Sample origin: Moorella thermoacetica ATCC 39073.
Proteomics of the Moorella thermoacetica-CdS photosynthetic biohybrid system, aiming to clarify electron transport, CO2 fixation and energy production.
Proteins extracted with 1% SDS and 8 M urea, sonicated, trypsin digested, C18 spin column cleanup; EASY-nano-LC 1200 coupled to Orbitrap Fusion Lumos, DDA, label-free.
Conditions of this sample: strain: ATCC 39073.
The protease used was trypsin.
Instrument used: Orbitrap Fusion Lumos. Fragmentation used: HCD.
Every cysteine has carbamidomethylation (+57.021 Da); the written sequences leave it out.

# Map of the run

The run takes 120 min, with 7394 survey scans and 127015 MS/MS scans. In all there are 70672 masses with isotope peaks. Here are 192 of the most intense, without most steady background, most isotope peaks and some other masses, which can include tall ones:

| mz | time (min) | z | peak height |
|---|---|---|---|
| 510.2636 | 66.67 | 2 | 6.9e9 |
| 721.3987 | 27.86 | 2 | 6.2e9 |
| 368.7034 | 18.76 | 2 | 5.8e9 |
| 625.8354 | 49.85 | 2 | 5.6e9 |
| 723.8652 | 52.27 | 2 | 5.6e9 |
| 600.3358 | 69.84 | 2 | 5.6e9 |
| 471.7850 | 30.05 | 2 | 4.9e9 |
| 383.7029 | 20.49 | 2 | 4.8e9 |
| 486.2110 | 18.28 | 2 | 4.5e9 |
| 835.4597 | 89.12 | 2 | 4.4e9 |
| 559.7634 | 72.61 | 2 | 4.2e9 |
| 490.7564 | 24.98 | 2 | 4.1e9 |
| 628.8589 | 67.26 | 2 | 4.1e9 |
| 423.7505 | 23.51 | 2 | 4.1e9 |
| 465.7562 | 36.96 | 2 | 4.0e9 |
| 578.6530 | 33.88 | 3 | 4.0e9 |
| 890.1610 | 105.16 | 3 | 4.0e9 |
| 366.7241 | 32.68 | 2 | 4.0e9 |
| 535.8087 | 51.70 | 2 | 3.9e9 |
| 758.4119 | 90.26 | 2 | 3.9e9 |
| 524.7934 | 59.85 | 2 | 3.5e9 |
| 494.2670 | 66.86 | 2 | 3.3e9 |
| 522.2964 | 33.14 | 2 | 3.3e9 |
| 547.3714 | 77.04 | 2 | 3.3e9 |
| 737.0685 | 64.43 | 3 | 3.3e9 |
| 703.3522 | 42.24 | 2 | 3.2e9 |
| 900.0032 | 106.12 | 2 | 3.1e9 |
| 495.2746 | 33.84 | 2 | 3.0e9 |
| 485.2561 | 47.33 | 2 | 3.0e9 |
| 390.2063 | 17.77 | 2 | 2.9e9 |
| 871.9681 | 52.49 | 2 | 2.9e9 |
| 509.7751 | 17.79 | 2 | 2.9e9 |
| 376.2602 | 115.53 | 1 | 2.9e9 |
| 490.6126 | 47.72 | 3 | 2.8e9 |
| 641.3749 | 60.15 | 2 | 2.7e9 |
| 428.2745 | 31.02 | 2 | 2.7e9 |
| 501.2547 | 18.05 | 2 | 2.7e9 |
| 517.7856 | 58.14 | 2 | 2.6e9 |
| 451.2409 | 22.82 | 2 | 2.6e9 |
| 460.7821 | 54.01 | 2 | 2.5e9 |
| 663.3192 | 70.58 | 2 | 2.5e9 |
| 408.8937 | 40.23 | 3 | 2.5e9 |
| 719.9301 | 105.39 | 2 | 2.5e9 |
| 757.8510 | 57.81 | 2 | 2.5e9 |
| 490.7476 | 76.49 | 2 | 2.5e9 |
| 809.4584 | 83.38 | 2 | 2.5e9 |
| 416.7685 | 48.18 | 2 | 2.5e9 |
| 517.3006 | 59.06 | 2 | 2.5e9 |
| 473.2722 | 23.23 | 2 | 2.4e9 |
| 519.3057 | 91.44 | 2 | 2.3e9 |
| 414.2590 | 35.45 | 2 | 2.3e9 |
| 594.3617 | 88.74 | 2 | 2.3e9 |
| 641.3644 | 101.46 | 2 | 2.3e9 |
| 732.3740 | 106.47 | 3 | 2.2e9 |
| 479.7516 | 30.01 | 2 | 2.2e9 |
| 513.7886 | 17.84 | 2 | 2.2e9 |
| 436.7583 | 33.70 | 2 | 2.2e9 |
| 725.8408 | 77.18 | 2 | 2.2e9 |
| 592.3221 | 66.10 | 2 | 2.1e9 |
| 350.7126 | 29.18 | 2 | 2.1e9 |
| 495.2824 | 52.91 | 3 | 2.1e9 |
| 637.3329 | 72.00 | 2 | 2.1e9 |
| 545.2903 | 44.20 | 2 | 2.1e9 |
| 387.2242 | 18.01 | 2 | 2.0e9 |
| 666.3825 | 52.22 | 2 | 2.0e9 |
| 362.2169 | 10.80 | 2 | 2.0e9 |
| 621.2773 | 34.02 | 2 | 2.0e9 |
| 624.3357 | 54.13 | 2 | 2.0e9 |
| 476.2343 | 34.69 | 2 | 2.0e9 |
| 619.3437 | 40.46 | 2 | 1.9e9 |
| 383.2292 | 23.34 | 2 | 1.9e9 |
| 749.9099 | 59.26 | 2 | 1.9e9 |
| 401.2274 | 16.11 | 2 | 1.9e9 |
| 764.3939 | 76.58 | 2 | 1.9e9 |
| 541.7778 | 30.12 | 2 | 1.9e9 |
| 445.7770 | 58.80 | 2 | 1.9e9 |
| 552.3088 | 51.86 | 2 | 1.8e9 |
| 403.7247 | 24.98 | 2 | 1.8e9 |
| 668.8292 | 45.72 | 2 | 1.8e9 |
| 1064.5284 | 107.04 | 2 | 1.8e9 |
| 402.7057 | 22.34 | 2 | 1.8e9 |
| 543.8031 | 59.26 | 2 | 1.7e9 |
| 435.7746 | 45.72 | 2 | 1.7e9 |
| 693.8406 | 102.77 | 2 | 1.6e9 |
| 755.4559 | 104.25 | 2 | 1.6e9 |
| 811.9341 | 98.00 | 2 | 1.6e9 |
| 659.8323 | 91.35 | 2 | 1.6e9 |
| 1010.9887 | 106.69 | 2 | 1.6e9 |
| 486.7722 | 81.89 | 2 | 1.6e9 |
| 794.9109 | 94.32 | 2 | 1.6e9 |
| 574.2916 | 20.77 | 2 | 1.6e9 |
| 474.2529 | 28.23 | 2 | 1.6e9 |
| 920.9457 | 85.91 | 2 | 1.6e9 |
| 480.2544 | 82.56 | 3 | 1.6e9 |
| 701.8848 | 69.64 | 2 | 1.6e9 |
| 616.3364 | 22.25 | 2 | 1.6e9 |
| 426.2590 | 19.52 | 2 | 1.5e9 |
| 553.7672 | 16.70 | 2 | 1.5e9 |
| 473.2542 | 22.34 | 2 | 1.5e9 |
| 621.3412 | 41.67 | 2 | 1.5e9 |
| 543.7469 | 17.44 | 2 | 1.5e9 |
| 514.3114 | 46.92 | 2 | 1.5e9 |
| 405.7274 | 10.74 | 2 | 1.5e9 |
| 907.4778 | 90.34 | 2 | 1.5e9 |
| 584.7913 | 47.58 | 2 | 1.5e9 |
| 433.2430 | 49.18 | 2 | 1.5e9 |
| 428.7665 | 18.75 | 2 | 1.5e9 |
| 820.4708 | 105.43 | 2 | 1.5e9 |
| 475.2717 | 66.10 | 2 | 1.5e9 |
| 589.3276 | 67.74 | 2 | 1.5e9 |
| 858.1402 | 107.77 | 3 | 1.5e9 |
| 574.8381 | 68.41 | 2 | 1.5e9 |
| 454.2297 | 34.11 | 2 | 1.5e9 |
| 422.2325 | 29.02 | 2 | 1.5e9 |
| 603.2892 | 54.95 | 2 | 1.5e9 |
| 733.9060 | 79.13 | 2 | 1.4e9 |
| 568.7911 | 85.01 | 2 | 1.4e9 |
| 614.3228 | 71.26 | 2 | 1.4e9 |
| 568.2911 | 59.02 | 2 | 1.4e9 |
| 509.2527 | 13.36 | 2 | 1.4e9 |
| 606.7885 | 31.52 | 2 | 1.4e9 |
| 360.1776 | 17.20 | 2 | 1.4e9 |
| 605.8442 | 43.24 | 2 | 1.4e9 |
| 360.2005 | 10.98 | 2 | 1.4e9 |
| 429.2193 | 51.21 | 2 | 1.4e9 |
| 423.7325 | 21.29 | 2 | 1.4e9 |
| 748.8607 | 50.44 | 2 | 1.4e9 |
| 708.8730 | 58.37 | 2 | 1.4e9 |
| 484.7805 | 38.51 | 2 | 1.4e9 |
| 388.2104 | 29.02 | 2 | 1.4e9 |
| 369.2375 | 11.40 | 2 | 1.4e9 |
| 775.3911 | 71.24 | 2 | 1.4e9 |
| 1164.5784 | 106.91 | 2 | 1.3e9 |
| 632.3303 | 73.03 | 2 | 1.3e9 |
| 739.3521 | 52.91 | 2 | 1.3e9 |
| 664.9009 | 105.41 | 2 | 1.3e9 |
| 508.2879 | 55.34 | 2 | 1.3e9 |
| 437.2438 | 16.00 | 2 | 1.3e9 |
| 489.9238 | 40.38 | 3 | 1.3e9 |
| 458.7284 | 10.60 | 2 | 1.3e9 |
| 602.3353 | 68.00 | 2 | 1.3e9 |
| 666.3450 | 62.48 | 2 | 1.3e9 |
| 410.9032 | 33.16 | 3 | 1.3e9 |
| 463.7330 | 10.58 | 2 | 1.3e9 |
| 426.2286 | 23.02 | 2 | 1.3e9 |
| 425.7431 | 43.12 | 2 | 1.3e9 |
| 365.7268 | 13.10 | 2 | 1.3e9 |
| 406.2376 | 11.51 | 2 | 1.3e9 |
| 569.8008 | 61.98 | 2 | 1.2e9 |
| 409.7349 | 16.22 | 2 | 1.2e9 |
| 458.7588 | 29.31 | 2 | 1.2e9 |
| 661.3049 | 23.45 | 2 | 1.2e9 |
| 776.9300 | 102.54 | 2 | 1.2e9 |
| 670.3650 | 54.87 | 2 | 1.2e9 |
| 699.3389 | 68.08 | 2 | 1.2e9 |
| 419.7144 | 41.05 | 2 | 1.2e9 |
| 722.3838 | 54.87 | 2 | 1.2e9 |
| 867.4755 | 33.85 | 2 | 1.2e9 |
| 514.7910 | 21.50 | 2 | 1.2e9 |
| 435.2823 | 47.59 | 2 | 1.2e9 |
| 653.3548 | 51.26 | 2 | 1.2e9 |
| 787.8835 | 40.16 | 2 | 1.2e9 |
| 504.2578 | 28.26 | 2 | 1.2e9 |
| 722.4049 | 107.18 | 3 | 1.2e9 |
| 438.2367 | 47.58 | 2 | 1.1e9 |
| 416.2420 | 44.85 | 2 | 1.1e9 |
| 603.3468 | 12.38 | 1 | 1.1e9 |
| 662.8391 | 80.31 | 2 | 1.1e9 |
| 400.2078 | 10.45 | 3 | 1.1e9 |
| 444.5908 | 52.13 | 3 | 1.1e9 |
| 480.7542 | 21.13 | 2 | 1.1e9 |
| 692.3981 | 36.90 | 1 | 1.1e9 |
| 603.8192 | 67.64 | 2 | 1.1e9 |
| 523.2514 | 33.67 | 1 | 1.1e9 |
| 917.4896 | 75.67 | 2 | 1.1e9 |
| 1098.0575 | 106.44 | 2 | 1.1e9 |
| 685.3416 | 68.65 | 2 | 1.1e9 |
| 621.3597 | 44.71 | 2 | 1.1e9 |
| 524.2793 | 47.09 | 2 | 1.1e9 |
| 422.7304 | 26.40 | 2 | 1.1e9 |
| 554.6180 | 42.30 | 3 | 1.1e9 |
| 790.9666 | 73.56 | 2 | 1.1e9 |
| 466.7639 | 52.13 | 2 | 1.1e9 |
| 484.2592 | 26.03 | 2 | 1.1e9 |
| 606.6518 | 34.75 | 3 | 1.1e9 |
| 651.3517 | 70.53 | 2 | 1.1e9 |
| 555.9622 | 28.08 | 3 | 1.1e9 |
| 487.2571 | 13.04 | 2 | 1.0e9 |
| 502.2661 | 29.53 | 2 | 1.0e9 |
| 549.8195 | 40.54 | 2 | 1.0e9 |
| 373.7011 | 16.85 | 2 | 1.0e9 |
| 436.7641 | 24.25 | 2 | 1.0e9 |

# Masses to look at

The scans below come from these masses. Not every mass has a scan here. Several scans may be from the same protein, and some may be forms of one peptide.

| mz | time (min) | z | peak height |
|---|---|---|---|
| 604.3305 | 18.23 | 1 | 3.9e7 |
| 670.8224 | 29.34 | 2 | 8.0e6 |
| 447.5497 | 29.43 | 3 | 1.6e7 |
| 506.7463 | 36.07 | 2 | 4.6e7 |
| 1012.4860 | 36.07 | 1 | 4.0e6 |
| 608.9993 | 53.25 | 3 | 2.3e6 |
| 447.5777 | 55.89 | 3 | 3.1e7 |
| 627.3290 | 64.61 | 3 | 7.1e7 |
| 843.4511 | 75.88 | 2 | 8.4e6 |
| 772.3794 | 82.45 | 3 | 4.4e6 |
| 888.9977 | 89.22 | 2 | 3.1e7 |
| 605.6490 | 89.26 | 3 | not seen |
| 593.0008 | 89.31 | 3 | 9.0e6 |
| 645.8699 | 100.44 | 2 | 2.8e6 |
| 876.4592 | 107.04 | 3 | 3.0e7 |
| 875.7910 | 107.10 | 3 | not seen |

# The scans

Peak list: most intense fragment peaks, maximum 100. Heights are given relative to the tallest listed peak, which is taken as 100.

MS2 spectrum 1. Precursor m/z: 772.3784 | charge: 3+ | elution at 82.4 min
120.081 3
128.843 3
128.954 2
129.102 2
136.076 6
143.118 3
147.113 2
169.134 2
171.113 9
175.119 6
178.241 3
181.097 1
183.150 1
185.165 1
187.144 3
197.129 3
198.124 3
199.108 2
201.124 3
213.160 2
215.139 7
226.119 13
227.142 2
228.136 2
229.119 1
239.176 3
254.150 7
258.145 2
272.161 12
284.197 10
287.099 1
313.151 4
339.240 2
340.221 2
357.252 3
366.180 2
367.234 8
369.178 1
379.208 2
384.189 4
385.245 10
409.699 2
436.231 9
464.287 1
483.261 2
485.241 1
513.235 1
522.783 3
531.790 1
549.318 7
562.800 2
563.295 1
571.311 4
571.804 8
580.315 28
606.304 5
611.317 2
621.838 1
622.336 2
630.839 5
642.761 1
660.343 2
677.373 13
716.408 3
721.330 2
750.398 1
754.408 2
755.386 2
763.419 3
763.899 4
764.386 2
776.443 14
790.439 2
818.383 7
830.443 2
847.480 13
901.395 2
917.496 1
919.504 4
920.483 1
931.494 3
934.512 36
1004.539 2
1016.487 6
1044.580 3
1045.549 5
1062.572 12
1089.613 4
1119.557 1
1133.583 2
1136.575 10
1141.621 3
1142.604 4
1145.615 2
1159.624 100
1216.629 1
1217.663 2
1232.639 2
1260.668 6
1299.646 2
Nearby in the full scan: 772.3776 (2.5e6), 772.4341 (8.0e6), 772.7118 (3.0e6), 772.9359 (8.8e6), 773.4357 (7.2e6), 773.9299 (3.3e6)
First choice: RPYLSVFGTDYPTPDGTCIR [0.90]
Identified fragments: y1 175.119 | y5 606.304 | y6 721.330 | y7 818.383 | y7²⁺ 409.699 | y9 1016.487 | b6 716.408 | b10 1136.575 | b11 1299.646 | b10-NH3 1119.557 | imm F 120.081 | imm Y 136.076

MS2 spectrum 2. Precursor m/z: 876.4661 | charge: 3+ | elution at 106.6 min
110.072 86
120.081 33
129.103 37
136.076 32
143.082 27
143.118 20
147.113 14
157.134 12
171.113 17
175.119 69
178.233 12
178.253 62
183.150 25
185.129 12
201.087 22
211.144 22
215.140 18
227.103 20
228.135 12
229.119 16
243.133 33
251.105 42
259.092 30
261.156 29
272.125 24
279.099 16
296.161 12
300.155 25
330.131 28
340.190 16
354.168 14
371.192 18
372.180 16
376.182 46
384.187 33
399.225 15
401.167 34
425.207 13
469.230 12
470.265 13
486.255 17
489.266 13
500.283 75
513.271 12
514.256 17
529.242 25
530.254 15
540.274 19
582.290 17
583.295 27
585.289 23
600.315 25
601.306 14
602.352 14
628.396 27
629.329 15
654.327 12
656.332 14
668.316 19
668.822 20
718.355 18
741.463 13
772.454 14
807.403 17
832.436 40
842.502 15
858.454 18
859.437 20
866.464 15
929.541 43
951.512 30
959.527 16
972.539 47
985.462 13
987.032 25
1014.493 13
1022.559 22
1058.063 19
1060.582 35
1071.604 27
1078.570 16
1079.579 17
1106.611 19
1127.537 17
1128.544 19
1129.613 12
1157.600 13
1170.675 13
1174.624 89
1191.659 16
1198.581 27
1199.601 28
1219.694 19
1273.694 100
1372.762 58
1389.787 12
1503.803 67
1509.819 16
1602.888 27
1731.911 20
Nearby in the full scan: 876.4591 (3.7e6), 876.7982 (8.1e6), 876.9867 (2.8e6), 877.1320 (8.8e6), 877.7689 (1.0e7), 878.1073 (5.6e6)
First choice: DYIHVEDLAAAHVLALEYLLDGGK picked at isotope +2 [0.90]
Identified fragments: y1 147.113 | y3 261.156 | y4 376.182 | y5 489.266 | y6 602.352 | y10 1078.570 | y11 1191.659 | b2 279.099 | b4 529.242 | b8 985.462 | b10 1127.537 | b11 1198.581 | b12²⁺ 668.316 | b16 1731.911 | b16²⁺ 866.464 | y1-H2O 129.103 | y10-H2O 1060.582 | y11-NH3 1174.624 | y12-NH3 1273.694 | a2 251.105 | int DLA 300.155 | int DLAA 371.192 | int LLDG 399.225 | imm H 110.072 | imm Y 136.076 | b12²⁺+i 668.822 | y10+i 1079.579 | b10+i 1128.544

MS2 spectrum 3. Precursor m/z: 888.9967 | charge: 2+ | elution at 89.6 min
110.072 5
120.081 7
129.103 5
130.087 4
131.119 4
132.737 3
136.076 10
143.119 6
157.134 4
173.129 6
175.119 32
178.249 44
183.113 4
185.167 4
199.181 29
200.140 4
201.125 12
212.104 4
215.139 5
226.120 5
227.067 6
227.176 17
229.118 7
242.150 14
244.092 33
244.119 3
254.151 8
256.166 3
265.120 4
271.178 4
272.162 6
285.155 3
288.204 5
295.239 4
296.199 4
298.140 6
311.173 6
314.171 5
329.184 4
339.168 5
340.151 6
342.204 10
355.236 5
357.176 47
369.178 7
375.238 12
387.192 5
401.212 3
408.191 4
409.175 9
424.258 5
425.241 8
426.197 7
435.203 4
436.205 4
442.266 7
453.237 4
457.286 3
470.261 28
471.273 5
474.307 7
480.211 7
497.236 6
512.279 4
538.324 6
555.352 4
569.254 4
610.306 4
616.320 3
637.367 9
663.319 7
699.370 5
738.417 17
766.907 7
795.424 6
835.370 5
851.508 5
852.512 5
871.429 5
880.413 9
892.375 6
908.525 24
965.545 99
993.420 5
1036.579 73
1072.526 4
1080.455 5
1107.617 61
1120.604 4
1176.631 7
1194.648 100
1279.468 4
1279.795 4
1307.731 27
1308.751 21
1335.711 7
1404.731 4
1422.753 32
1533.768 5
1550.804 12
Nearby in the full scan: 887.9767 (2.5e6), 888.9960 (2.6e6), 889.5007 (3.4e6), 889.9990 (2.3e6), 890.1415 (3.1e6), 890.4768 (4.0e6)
First choice: ILQDLSAAGGITYVSLR [0.99]
Identified fragments: y1 175.119 | y2 288.204 | y3 375.238 | y4 474.307 | y5 637.367 | y6 738.417 | y7 851.508 | y8 908.525 | y9 965.545 | y10 1036.579 | y11 1107.617 | y12 1194.648 | y13 1307.731 | y14 1422.753 | y15 1550.804 | b2 227.176 | b3 355.236 | b4 470.261 | y2-NH3 271.178 | y12-H2O 1176.631 | y15-H2O²⁺ 766.907 | b4-NH3 453.237 | b8-NH3 795.424 | a2 199.181 | a4 442.266 | int LS-CO 173.129 | int LS-H2O 183.113 | int LS 201.125 | int IT 215.139 | int DL 229.118 | int LQ 242.150 | int QD 244.092 | int LSA-H2O 254.151 | int TY 265.120 | int LSA 272.162 | int GGIT 329.184 | int LQD 357.176 | imm Y 136.076 | y7+i 852.512

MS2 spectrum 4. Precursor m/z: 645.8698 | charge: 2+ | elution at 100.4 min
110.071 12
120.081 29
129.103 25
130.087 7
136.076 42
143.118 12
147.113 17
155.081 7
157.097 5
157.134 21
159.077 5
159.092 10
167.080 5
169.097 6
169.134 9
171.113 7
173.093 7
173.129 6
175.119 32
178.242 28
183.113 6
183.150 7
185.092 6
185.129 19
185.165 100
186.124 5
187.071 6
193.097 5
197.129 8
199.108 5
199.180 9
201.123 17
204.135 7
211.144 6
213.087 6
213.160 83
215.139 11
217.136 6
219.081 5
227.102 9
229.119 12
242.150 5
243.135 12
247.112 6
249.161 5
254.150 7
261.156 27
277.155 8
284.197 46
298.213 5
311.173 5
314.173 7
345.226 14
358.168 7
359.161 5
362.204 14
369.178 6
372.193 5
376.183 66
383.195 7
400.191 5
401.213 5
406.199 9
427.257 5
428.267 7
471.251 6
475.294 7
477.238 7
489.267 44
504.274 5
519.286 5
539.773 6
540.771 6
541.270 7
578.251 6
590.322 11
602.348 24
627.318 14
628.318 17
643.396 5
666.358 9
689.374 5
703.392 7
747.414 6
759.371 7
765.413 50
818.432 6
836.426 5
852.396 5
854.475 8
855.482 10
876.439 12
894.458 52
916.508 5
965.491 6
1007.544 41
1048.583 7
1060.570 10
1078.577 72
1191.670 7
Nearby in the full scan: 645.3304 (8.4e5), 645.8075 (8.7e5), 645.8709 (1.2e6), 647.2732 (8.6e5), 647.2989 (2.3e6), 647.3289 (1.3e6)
First choice: VLALEYLLDGGK [0.99]
Identified fragments: y1 147.113 | y2 204.135 | y3 261.156 | y4 376.183 | y5 489.267 | y6 602.348 | y7 765.413 | y8 894.458 | y9 1007.544 | y9²⁺ 504.274 | y10 1078.577 | y11 1191.670 | b2 213.160 | b3 284.197 | y1-H2O 129.103 | y1-NH3 130.087 | y2-H2O 186.124 | y4-H2O 358.168 | y5-H2O 471.251 | y8-H2O 876.439 | y10-H2O 1060.570 | a2 185.165 | int LA-CO 157.134 | int LA 185.129 | int LD-CO 201.123 | int LE-CO 215.139 | int LD 229.119 | int LE 243.135 | int YL-CO 249.161 | int YL 277.155 | int LAL 298.213 | int ALE 314.173 | int LEY 406.199 | int LALE 427.257 | int ALEY 477.238 | imm Y 136.076

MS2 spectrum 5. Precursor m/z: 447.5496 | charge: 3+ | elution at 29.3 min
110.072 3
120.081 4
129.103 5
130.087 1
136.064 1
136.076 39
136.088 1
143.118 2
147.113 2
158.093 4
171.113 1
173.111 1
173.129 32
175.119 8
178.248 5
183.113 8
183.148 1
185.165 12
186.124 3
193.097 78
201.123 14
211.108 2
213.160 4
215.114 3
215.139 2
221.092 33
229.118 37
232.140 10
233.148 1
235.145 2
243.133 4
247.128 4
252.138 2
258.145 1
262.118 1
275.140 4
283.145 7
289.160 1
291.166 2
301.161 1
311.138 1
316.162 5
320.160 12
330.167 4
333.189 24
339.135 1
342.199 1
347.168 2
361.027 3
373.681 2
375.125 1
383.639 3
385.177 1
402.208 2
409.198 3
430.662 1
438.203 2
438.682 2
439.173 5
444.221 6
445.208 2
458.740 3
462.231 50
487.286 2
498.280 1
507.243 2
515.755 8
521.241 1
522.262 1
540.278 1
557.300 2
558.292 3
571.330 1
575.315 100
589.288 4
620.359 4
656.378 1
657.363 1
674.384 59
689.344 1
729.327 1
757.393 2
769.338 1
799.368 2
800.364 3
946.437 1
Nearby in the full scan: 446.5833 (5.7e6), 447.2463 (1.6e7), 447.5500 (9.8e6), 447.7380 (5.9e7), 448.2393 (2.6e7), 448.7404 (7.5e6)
First choice: YFNVAGADRDGR [0.99]
Identified fragments: y1 175.119 | y2 232.140 | y3 347.168 | y4²⁺ 252.138 | y7²⁺ 373.681 | y8²⁺ 409.198 | y10²⁺ 515.755 | y11²⁺ 589.288 | b2 311.138 | y1-NH3 158.093 | y2-NH3 215.114 | y4-H2O²⁺ 243.133 | y7-NH3 729.327 | y8-NH3 800.364 | y10-NH3²⁺ 507.243 | a2 283.145 | imm F 120.081 | imm Y 136.076
Probably mixed in: GYVLETGR, charge 2, m/z 447.74; its peaks: b2 221.092 | b3 320.160 | y3 333.189 | y4 462.231 | y5 575.315 | y6 674.384

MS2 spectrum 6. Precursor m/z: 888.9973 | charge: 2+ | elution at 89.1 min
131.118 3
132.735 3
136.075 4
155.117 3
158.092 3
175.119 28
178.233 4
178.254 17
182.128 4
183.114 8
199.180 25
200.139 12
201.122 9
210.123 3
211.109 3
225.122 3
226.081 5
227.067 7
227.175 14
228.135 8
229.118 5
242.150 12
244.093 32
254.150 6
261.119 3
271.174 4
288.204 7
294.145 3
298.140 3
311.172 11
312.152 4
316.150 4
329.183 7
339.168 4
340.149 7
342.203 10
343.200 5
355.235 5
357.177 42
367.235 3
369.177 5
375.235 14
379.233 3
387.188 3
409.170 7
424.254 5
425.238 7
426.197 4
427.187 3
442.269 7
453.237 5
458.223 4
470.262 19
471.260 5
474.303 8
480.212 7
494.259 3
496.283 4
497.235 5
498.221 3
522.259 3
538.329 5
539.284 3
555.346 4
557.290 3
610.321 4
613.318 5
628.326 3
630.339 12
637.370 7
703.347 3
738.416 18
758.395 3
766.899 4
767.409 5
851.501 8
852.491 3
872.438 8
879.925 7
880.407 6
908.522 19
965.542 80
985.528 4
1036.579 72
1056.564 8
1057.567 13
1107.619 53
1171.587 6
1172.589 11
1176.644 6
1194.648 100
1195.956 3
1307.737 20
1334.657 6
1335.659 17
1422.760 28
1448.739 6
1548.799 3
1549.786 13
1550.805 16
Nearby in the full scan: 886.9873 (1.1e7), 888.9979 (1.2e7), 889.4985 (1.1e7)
Same precursor as scan 3. Recurring here: that scan's y7, y8, y9, y10, y11, y12, y13 and y14.
First choice: ILQDLSAAGGITYVSLR [0.99]
Identified fragments: y1 175.119 | y2 288.204 | y3 375.235 | y4 474.303 | y5 637.370 | y6 738.416 | y7 851.501 | y8 908.522 | y9 965.542 | y10 1036.579 | y11 1107.619 | y12 1194.648 | y13 1307.737 | y14 1422.760 | b2 227.175 | b3 355.235 | b4 470.262 | y1-NH3 158.092 | y2-NH3 271.174 | y12-H2O 1176.644 | b4-NH3 453.237 | a2 199.180 | a4 442.269 | int LS-H2O 183.114 | int LS 201.122 | int GGI 228.135 | int DL 229.118 | int LQ 242.150 | int QD 244.093 | int DLS-H2O 298.140 | int DLS 316.150 | int GGIT 329.183 | int LSAA 343.200 | int LQD 357.177 | int DLSA 387.188 | imm Y 136.075

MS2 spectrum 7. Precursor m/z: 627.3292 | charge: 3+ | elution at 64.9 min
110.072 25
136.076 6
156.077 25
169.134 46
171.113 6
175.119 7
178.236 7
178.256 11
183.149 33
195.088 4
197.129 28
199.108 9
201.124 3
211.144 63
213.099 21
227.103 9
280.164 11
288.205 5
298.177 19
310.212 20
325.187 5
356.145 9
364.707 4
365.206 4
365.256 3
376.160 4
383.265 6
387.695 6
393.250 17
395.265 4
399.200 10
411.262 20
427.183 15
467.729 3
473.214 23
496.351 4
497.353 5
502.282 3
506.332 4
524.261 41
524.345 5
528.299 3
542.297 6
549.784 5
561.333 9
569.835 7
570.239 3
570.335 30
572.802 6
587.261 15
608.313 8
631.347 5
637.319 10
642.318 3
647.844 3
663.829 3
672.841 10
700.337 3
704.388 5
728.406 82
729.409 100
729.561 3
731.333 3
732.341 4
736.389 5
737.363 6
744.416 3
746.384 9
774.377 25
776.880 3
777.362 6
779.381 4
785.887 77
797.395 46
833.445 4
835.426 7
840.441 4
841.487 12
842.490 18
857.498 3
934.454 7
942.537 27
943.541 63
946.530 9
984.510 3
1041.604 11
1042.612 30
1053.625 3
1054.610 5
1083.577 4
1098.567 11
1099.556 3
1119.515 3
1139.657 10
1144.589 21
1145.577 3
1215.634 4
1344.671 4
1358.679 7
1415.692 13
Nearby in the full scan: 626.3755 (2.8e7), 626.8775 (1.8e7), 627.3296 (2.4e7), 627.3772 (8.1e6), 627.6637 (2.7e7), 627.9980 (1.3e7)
First choice: IPVPEEAPLHPINPYGH [0.99]
Identified fragments: y1 156.077 | y2 213.099 | y3 376.160 | y4 473.214 | y5 587.261 | y6 700.337 | y7 797.395 | y7²⁺ 399.200 | y8 934.454 | y8²⁺ 467.729 | y10 1144.589 | y10²⁺ 572.802 | y11 1215.634 | y11²⁺ 608.313 | y12 1344.671 | y12²⁺ 672.841 | y13²⁺ 737.363 | y14²⁺ 785.887 | y14³⁺ 524.261 | y15²⁺ 835.426 | b2 211.144 | b3 310.212 | b7 736.389 | b8 833.445 | b9 946.530 | b10 1083.577 | b10²⁺ 542.297 | b13²⁺ 704.388 | y2-H2O 195.088 | y5-NH3 570.239 | y12-H2O²⁺ 663.829 | y14-H2O²⁺ 776.880 | y14-NH3²⁺ 777.362 | a2 183.149 | int PIN 325.187 | int PEE 356.145 | int PEEA 427.183 | int PEEAPL 637.319 | imm H 110.072 | imm Y 136.076

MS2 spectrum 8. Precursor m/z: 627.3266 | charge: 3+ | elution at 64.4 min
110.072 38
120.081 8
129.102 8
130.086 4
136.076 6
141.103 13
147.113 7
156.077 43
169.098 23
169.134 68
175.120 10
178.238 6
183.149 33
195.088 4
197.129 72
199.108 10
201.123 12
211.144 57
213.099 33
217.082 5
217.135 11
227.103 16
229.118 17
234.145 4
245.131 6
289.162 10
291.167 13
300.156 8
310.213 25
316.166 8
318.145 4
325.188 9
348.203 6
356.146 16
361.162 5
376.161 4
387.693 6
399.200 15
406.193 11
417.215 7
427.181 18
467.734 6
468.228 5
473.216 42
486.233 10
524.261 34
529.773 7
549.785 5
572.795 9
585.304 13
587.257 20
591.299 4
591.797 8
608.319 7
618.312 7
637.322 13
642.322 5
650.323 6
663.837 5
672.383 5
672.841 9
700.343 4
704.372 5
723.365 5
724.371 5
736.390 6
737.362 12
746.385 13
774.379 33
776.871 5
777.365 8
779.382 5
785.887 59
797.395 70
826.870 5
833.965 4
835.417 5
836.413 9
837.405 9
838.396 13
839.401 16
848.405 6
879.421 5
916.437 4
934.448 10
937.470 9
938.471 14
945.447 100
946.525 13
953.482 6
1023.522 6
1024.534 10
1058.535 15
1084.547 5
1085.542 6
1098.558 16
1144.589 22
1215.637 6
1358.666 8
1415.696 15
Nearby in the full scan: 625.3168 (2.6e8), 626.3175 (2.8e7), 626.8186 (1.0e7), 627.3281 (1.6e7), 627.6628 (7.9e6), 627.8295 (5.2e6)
Same precursor as scan 7 and at about the same time. The peaks in common include scan 7's y10²⁺, y11, y11²⁺, y12²⁺, y13²⁺, y14²⁺, y14³⁺ and y15²⁺.
First choice: IPVPEEAPLHPINPYGH [0.99]
Identified fragments: y1 156.077 | y2 213.099 | y3 376.161 | y4 473.216 | y5 587.257 | y6 700.343 | y7 797.395 | y7²⁺ 399.200 | y8 934.448 | y8²⁺ 467.734 | y10 1144.589 | y10²⁺ 572.795 | y11 1215.637 | y11²⁺ 608.319 | y12²⁺ 672.841 | y13²⁺ 737.362 | y14²⁺ 785.887 | y14³⁺ 524.261 | y15²⁺ 835.417 | b2 211.144 | b3 310.213 | b7 736.390 | b9 946.525 | y2-H2O 195.088 | y12-H2O²⁺ 663.837 | y14-H2O²⁺ 776.871 | y14-NH3²⁺ 777.365 | a2 183.149 | int PYG 318.145 | int PIN 325.188 | int PLH 348.203 | int PEE 356.146 | int PEEA 427.181 | int PINPY 585.304 | int PEEAPL 637.322 | int PINPYG 642.322 | int PLHPIN 672.383 | imm H 110.072 | imm Y 136.076

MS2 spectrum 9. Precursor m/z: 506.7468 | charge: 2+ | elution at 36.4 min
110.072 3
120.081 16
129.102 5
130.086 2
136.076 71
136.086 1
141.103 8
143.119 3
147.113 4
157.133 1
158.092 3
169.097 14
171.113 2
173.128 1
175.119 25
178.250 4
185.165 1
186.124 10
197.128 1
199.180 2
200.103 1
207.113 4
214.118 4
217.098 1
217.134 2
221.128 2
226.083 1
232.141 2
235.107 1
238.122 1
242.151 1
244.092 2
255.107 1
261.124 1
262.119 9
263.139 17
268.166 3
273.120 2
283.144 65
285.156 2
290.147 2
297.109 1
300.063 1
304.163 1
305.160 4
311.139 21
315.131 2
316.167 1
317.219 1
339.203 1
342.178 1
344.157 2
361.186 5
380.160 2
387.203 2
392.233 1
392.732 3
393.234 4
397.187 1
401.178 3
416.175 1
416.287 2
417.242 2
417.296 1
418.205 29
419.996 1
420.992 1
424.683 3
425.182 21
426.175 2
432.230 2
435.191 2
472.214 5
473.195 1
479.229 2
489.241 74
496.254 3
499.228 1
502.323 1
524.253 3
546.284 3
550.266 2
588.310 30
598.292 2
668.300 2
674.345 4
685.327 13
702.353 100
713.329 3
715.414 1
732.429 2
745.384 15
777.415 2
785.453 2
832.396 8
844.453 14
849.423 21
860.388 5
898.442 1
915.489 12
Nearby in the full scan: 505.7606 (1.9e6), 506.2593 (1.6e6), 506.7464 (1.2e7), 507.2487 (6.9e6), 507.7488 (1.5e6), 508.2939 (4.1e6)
First choice: YFNVAGADR [0.99]
Identified fragments: y1 175.119 | y2 290.147 | y3 361.186 | y4 418.205 | y5 489.241 | y6 588.310 | y7 702.353 | y8 849.423 | b2 311.139 | b3 425.182 | b4 524.253 | y1-NH3 158.092 | y2-NH3 273.120 | y3-NH3 344.157 | y4-NH3 401.178 | y5-NH3 472.214 | y7-NH3 685.327 | y8-NH3 832.396 | a2 283.144 | a3 397.187 | a4 496.254 | int VA-CO 143.119 | int VA 171.113 | int NV-CO 186.124 | int AGA 200.103 | int NV 214.118 | int GAD 244.092 | int FN 262.119 | int NVA 285.156 | int AGAD 315.131 | int NVAG 342.178 | imm F 120.081 | imm Y 136.076

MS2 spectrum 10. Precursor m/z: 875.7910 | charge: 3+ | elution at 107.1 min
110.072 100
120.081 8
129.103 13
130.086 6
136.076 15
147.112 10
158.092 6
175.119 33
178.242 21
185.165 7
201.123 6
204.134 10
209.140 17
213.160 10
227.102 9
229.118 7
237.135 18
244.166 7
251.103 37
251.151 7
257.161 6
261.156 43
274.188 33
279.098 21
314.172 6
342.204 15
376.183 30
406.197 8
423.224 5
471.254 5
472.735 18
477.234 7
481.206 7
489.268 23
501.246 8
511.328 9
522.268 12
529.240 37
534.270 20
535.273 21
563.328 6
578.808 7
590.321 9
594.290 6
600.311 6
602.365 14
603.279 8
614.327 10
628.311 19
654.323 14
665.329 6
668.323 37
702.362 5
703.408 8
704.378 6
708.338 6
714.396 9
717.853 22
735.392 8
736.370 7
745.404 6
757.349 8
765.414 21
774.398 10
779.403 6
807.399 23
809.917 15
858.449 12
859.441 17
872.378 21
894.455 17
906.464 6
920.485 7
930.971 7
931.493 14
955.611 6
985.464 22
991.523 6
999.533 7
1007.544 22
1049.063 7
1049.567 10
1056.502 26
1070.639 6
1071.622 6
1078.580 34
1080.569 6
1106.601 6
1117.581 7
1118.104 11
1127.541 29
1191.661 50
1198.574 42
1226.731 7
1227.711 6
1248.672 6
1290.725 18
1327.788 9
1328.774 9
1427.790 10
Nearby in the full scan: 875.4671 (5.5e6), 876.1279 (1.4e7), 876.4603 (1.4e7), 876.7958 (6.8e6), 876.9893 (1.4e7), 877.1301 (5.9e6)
Against scan 4, the neutral mass is about 1334.63 Da heavier. Shared peaks include scan 4's y3, y4, y5, y7, y8, y9, y10 and y11.
First choice: DYIHVEDLAAAHVLALEYLLDGGK [0.99]
Identified fragments: y1 147.112 | y2 204.134 | y3 261.156 | y4 376.183 | y5 489.268 | y7 765.414 | y8 894.455 | y9 1007.544 | y10 1078.580 | y11 1191.661 | y12 1290.725 | y13 1427.790 | y13²⁺ 714.396 | y19²⁺ 999.533 | y20²⁺ 1049.063 | y21³⁺ 745.404 | b2 279.098 | b4 529.240 | b5 628.311 | b6 757.349 | b7 872.378 | b8 985.464 | b9 1056.502 | b10 1127.541 | b11 1198.574 | b12²⁺ 668.323 | b13²⁺ 717.853 | b14²⁺ 774.398 | b15²⁺ 809.917 | b17²⁺ 930.971 | y1-H2O 129.103 | y1-NH3 130.086 | y5-H2O 471.254 | a2 251.103 | a4 501.246 | a5 600.311 | int VL-CO 185.165 | int VE-CO 201.123 | int HV-CO 209.140 | int VL 213.160 | int VE 229.118 | int HV 237.135 | int IH 251.151 | int ALE 314.172 | int LLD 342.204 | int LEY 406.197 | int ALEY 477.234 | int HVED 481.206 | imm H 110.072 | imm Y 136.076 | y20²⁺+i 1049.567

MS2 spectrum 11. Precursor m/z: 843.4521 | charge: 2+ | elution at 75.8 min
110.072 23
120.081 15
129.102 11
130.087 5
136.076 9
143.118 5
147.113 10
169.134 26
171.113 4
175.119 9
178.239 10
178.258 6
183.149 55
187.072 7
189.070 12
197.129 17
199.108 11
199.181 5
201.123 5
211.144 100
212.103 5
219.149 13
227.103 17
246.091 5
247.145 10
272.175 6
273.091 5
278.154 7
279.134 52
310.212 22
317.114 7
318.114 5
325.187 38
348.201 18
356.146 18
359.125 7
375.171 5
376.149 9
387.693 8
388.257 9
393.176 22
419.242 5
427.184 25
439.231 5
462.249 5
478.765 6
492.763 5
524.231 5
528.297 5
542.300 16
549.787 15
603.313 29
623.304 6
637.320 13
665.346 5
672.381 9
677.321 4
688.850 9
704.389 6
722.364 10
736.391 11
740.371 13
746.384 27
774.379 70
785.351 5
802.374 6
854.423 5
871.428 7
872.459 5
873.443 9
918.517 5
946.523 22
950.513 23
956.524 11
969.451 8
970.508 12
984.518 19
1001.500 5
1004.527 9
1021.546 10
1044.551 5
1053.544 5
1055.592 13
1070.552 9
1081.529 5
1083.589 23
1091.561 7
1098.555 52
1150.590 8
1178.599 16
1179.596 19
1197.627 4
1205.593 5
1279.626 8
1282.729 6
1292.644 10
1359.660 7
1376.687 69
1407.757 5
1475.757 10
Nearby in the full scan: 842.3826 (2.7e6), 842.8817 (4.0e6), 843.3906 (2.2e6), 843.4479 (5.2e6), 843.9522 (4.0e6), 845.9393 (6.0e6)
Against scan 8, the neutral mass is about 194.07 Da lighter. The peaks in common include that scan's b2, b3, b7 and b9. Moved by the same mass, divided by the ion's charge: that scan's y7 to 603.313 (y5 here), y8 to 740.371 (y6 here), y10 to 950.513 (y8 here), y11 to 1021.546 (y9 here), y14²⁺ to 688.850 (y12²⁺ here).
First choice: IPVPEEAPLHPINPY [0.99]
Identified fragments: y2 279.134 | y3 393.176 | y5 603.313 | y6 740.371 | y8 950.513 | y9 1021.546 | y10 1150.590 | y11 1279.626 | y12 1376.687 | y12²⁺ 688.850 | y13 1475.757 | b2 211.144 | b3 310.212 | b6 665.346 | b7 736.391 | b9 946.523 | b10 1083.589 | b10²⁺ 542.300 | b13 1407.757 | b13²⁺ 704.389 | y3-NH3 376.149 | y9-NH3 1004.527 | y12-NH3 1359.660 | a2 183.149 | a10 1055.592 | int PV-CO 169.134 | int PV 197.129 | int PE-CO 199.108 | int NP 212.103 | int PE 227.103 | int PIN 325.187 | int PLH 348.201 | int PEE 356.146 | int APLH 419.242 | int PEEA 427.184 | int HPIN 462.249 | int PVPEEA 623.304 | int PEEAPL 637.320 | int PLHPIN 672.381 | imm H 110.072 | imm Y 136.076

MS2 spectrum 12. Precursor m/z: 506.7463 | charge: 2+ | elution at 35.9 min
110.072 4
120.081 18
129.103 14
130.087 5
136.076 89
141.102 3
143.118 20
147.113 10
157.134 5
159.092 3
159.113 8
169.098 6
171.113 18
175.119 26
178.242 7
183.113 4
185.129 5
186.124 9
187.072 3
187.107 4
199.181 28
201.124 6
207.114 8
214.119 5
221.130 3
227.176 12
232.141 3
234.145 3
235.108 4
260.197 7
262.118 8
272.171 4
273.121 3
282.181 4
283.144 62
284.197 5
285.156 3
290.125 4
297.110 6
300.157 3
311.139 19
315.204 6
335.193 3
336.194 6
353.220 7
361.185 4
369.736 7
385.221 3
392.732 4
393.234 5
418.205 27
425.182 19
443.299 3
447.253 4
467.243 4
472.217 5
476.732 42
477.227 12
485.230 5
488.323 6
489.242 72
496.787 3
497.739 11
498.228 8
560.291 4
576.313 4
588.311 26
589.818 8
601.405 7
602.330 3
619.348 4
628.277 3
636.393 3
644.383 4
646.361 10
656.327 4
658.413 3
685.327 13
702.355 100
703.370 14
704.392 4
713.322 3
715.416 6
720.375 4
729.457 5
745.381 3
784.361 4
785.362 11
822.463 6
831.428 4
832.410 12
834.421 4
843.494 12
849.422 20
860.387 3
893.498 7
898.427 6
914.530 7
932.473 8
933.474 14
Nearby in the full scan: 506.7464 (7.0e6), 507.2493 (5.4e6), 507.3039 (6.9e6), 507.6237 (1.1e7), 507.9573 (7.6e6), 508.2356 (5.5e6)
Same precursor as scan 9. The peaks in common include scan 9's b3, y1, y3, y4, y5, y6, y7 and y8.
First choice: YFNVAGADR [0.99]
Identified fragments: y1 175.119 | y3 361.185 | y4 418.205 | y5 489.242 | y6 588.311 | y7 702.355 | y8 849.422 | b2 311.139 | b3 425.182 | y2-NH3 273.121 | y5-NH3 472.217 | y7-NH3 685.327 | a2 283.144 | parent-H2O²⁺ 497.739 | int NV-CO 186.124 | int AD 187.072 | int NV 214.119 | int FN 262.118 | int NVA 285.156 | imm F 120.081 | imm Y 136.076
Probably mixed in: VALLSVTEGSDKPAK, charge 3, m/z 505.62; its peaks: y1 147.113 | b2 171.113 | b3 284.197 | y3 315.204 | y4 443.299 | y9 932.473

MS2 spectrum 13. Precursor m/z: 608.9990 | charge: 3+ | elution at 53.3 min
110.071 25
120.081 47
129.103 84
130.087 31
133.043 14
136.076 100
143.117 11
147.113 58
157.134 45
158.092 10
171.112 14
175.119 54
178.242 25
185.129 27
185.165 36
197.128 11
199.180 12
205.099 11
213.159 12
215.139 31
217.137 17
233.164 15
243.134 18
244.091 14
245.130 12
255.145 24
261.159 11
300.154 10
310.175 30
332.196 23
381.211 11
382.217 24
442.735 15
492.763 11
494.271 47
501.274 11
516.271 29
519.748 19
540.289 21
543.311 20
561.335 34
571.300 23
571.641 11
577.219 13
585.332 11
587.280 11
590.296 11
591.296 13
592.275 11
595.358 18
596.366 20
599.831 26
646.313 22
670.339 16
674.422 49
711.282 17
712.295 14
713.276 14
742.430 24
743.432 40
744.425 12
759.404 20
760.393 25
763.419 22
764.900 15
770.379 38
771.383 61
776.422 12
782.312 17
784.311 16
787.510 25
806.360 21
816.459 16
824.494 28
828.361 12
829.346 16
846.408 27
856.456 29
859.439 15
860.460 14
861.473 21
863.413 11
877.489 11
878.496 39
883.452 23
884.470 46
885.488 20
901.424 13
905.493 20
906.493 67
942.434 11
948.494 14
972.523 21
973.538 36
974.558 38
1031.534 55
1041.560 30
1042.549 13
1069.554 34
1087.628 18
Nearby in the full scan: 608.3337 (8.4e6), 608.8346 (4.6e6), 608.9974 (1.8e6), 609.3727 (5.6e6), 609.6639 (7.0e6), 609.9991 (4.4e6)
First choice: IGEGKEDATHLITLATR [0.90]
Identified fragments: y1 175.119 | y5 561.335 | y6 674.422 | y7 787.510 | y14²⁺ 763.419 | y16²⁺ 856.456 | y16³⁺ 571.300 | b2 171.112 | b3 300.154 | b9 901.424 | b10²⁺ 519.748 | y1-NH3 158.092 | a2 143.117 | imm H 110.071

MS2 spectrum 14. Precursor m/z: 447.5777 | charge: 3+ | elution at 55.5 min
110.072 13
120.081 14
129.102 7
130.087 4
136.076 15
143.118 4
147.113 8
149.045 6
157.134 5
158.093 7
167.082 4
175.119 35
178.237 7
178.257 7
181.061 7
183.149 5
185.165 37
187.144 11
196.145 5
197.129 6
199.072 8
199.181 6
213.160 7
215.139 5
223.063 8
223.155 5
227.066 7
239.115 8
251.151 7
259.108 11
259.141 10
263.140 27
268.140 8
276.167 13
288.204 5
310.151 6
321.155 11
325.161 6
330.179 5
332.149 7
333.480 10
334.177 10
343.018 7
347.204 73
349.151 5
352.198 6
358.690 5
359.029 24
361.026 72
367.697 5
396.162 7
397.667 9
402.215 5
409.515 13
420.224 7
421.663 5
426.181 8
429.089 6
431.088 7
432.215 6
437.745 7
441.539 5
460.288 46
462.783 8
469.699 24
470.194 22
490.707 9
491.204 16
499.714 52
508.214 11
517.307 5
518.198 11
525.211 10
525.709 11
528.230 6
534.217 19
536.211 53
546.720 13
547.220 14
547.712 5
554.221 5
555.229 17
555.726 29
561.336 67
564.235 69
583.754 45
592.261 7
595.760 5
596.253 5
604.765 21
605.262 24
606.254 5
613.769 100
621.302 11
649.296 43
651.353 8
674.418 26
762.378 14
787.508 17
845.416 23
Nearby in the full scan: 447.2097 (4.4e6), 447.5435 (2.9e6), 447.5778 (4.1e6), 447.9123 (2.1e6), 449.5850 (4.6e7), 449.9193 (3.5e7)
Against scan 13, the neutral mass is about 484.26 Da lighter. Recurring here: that scan's y1, y5, y6 and y7.
First choice: EDATHLITLATR [0.99]
Identified fragments: y1 175.119 | y2 276.167 | y3 347.204 | y4 460.288 | y5 561.336 | y6 674.418 | y7 787.508 | y8²⁺ 462.783 | b5 554.221 | y1-NH3 158.093 | y2-NH3 259.141 | y3-NH3 330.179 | b2-H2O 227.066 | b5-H2O 536.211 | b6-H2O 649.296 | b7-H2O 762.378 | b8-H2O²⁺ 432.215 | int ATH 310.151 | int THL 352.198 | imm H 110.072

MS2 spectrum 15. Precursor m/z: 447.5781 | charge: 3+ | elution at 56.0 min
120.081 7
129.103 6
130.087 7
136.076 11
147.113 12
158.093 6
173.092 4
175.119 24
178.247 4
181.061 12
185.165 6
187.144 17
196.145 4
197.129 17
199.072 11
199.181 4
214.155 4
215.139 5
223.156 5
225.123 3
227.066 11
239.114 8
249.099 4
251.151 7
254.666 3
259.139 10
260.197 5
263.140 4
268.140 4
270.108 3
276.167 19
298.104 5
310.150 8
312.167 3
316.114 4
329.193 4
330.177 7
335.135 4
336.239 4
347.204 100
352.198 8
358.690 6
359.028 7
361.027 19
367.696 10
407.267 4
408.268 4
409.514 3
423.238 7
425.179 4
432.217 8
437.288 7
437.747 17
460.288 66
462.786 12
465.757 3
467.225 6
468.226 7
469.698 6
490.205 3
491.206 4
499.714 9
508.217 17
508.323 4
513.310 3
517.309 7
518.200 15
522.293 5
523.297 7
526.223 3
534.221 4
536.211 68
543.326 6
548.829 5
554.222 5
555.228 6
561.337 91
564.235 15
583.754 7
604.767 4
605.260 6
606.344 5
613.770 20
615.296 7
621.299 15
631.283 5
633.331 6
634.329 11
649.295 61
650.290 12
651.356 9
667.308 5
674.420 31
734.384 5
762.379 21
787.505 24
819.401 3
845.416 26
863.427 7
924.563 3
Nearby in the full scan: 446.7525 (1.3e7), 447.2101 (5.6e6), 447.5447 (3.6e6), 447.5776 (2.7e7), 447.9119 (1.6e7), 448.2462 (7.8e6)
Same precursor as scan 14 and at about the same time. The peaks in common include scan 14's y1, y2, y3, y4, y5, y6, y7 and y8²⁺.
First choice: EDATHLITLATR [0.99]
Identified fragments: y1 175.119 | y2 276.167 | y3 347.204 | y4 460.288 | y5 561.337 | y6 674.420 | y7 787.505 | y8 924.563 | y8²⁺ 462.786 | y9²⁺ 513.310 | y10²⁺ 548.829 | y11²⁺ 606.344 | b3 316.114 | b5 554.222 | b6 667.308 | y1-NH3 158.093 | y2-NH3 259.139 | y3-H2O 329.193 | y3-NH3 330.177 | y5-H2O 543.326 | b2-H2O 227.066 | b3-H2O 298.104 | b5-H2O 536.211 | b6-H2O 649.295 | b7-H2O 762.379 | b8-H2O 863.427 | b8-H2O²⁺ 432.217 | a5 526.223 | int AT 173.092 | int IT-CO 187.144 | int IT-H2O 197.129 | int IT 215.139 | int HL-CO 223.156 | int TH 239.114 | int HL 251.151 | int ATH 310.150 | int THL 352.198 | int ATHL 423.238 | int DATH 425.179

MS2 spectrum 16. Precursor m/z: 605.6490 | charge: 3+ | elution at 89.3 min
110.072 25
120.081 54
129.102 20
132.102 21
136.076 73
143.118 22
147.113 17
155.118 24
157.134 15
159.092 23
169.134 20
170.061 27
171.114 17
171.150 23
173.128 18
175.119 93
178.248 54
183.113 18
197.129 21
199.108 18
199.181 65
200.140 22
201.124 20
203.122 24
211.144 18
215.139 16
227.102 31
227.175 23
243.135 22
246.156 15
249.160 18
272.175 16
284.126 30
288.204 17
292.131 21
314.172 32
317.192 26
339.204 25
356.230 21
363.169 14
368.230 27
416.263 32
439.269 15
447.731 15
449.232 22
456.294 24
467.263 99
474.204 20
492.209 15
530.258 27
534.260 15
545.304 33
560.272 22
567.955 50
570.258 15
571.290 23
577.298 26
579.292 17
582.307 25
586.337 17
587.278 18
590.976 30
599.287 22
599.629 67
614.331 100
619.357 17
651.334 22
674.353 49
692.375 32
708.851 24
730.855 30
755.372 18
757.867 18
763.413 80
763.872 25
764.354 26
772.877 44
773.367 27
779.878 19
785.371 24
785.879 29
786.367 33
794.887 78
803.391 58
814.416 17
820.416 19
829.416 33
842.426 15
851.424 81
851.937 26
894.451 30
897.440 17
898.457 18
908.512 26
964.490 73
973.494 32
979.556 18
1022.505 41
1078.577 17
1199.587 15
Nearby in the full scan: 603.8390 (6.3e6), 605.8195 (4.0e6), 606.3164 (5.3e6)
First choice: not identified

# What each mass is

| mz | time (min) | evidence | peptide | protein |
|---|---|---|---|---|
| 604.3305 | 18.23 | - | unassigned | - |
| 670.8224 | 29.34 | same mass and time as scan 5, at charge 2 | YFNVAGADRDGR | UDP-glucose 4-epimerase (Q2RKP1) |
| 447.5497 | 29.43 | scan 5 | YFNVAGADRDGR | UDP-glucose 4-epimerase (Q2RKP1) |
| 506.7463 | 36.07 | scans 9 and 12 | YFNVAGADR | UDP-glucose 4-epimerase (Q2RKP1) |
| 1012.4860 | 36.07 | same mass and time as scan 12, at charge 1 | YFNVAGADR | UDP-glucose 4-epimerase (Q2RKP1) |
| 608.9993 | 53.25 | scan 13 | IGEGKEDATHLITLATR | UDP-glucose 4-epimerase (Q2RKP1) |
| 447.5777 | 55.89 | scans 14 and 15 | EDATHLITLATR | UDP-glucose 4-epimerase (Q2RKP1) |
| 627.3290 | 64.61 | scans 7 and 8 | IPVPEEAPLHPINPYGH | UDP-glucose 4-epimerase (Q2RKP1) |
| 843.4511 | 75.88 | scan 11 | IPVPEEAPLHPINPY | UDP-glucose 4-epimerase (Q2RKP1) |
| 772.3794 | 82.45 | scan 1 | RPYLSVFGTDYPTPDGTCIR | UDP-glucose 4-epimerase (Q2RKP1) |
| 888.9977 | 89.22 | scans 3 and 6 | ILQDLSAAGGITYVSLR | UDP-glucose 4-epimerase (Q2RKP1) |
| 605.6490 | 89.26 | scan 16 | unassigned | - |
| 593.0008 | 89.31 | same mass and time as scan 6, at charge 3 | ILQDLSAAGGITYVSLR | UDP-glucose 4-epimerase (Q2RKP1) |
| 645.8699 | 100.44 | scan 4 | VLALEYLLDGGK | UDP-glucose 4-epimerase (Q2RKP1) |
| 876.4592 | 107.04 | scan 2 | DYIHVEDLAAAHVLALEYLLDGGK picked at isotope +2 | UDP-glucose 4-epimerase (Q2RKP1) |
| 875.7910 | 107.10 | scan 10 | DYIHVEDLAAAHVLALEYLLDGGK | UDP-glucose 4-epimerase (Q2RKP1) |

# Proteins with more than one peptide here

- Scans 1, 2, 3, 4, 5, 6, 7, 8, 9, 10, 11, 12, 13, 14 and 15: 10 peptides of UDP-glucose 4-epimerase (Moth_0673, Q2RKP1). These scans cover residues 127-143, 151-196 and 202-245 of its 337 residues.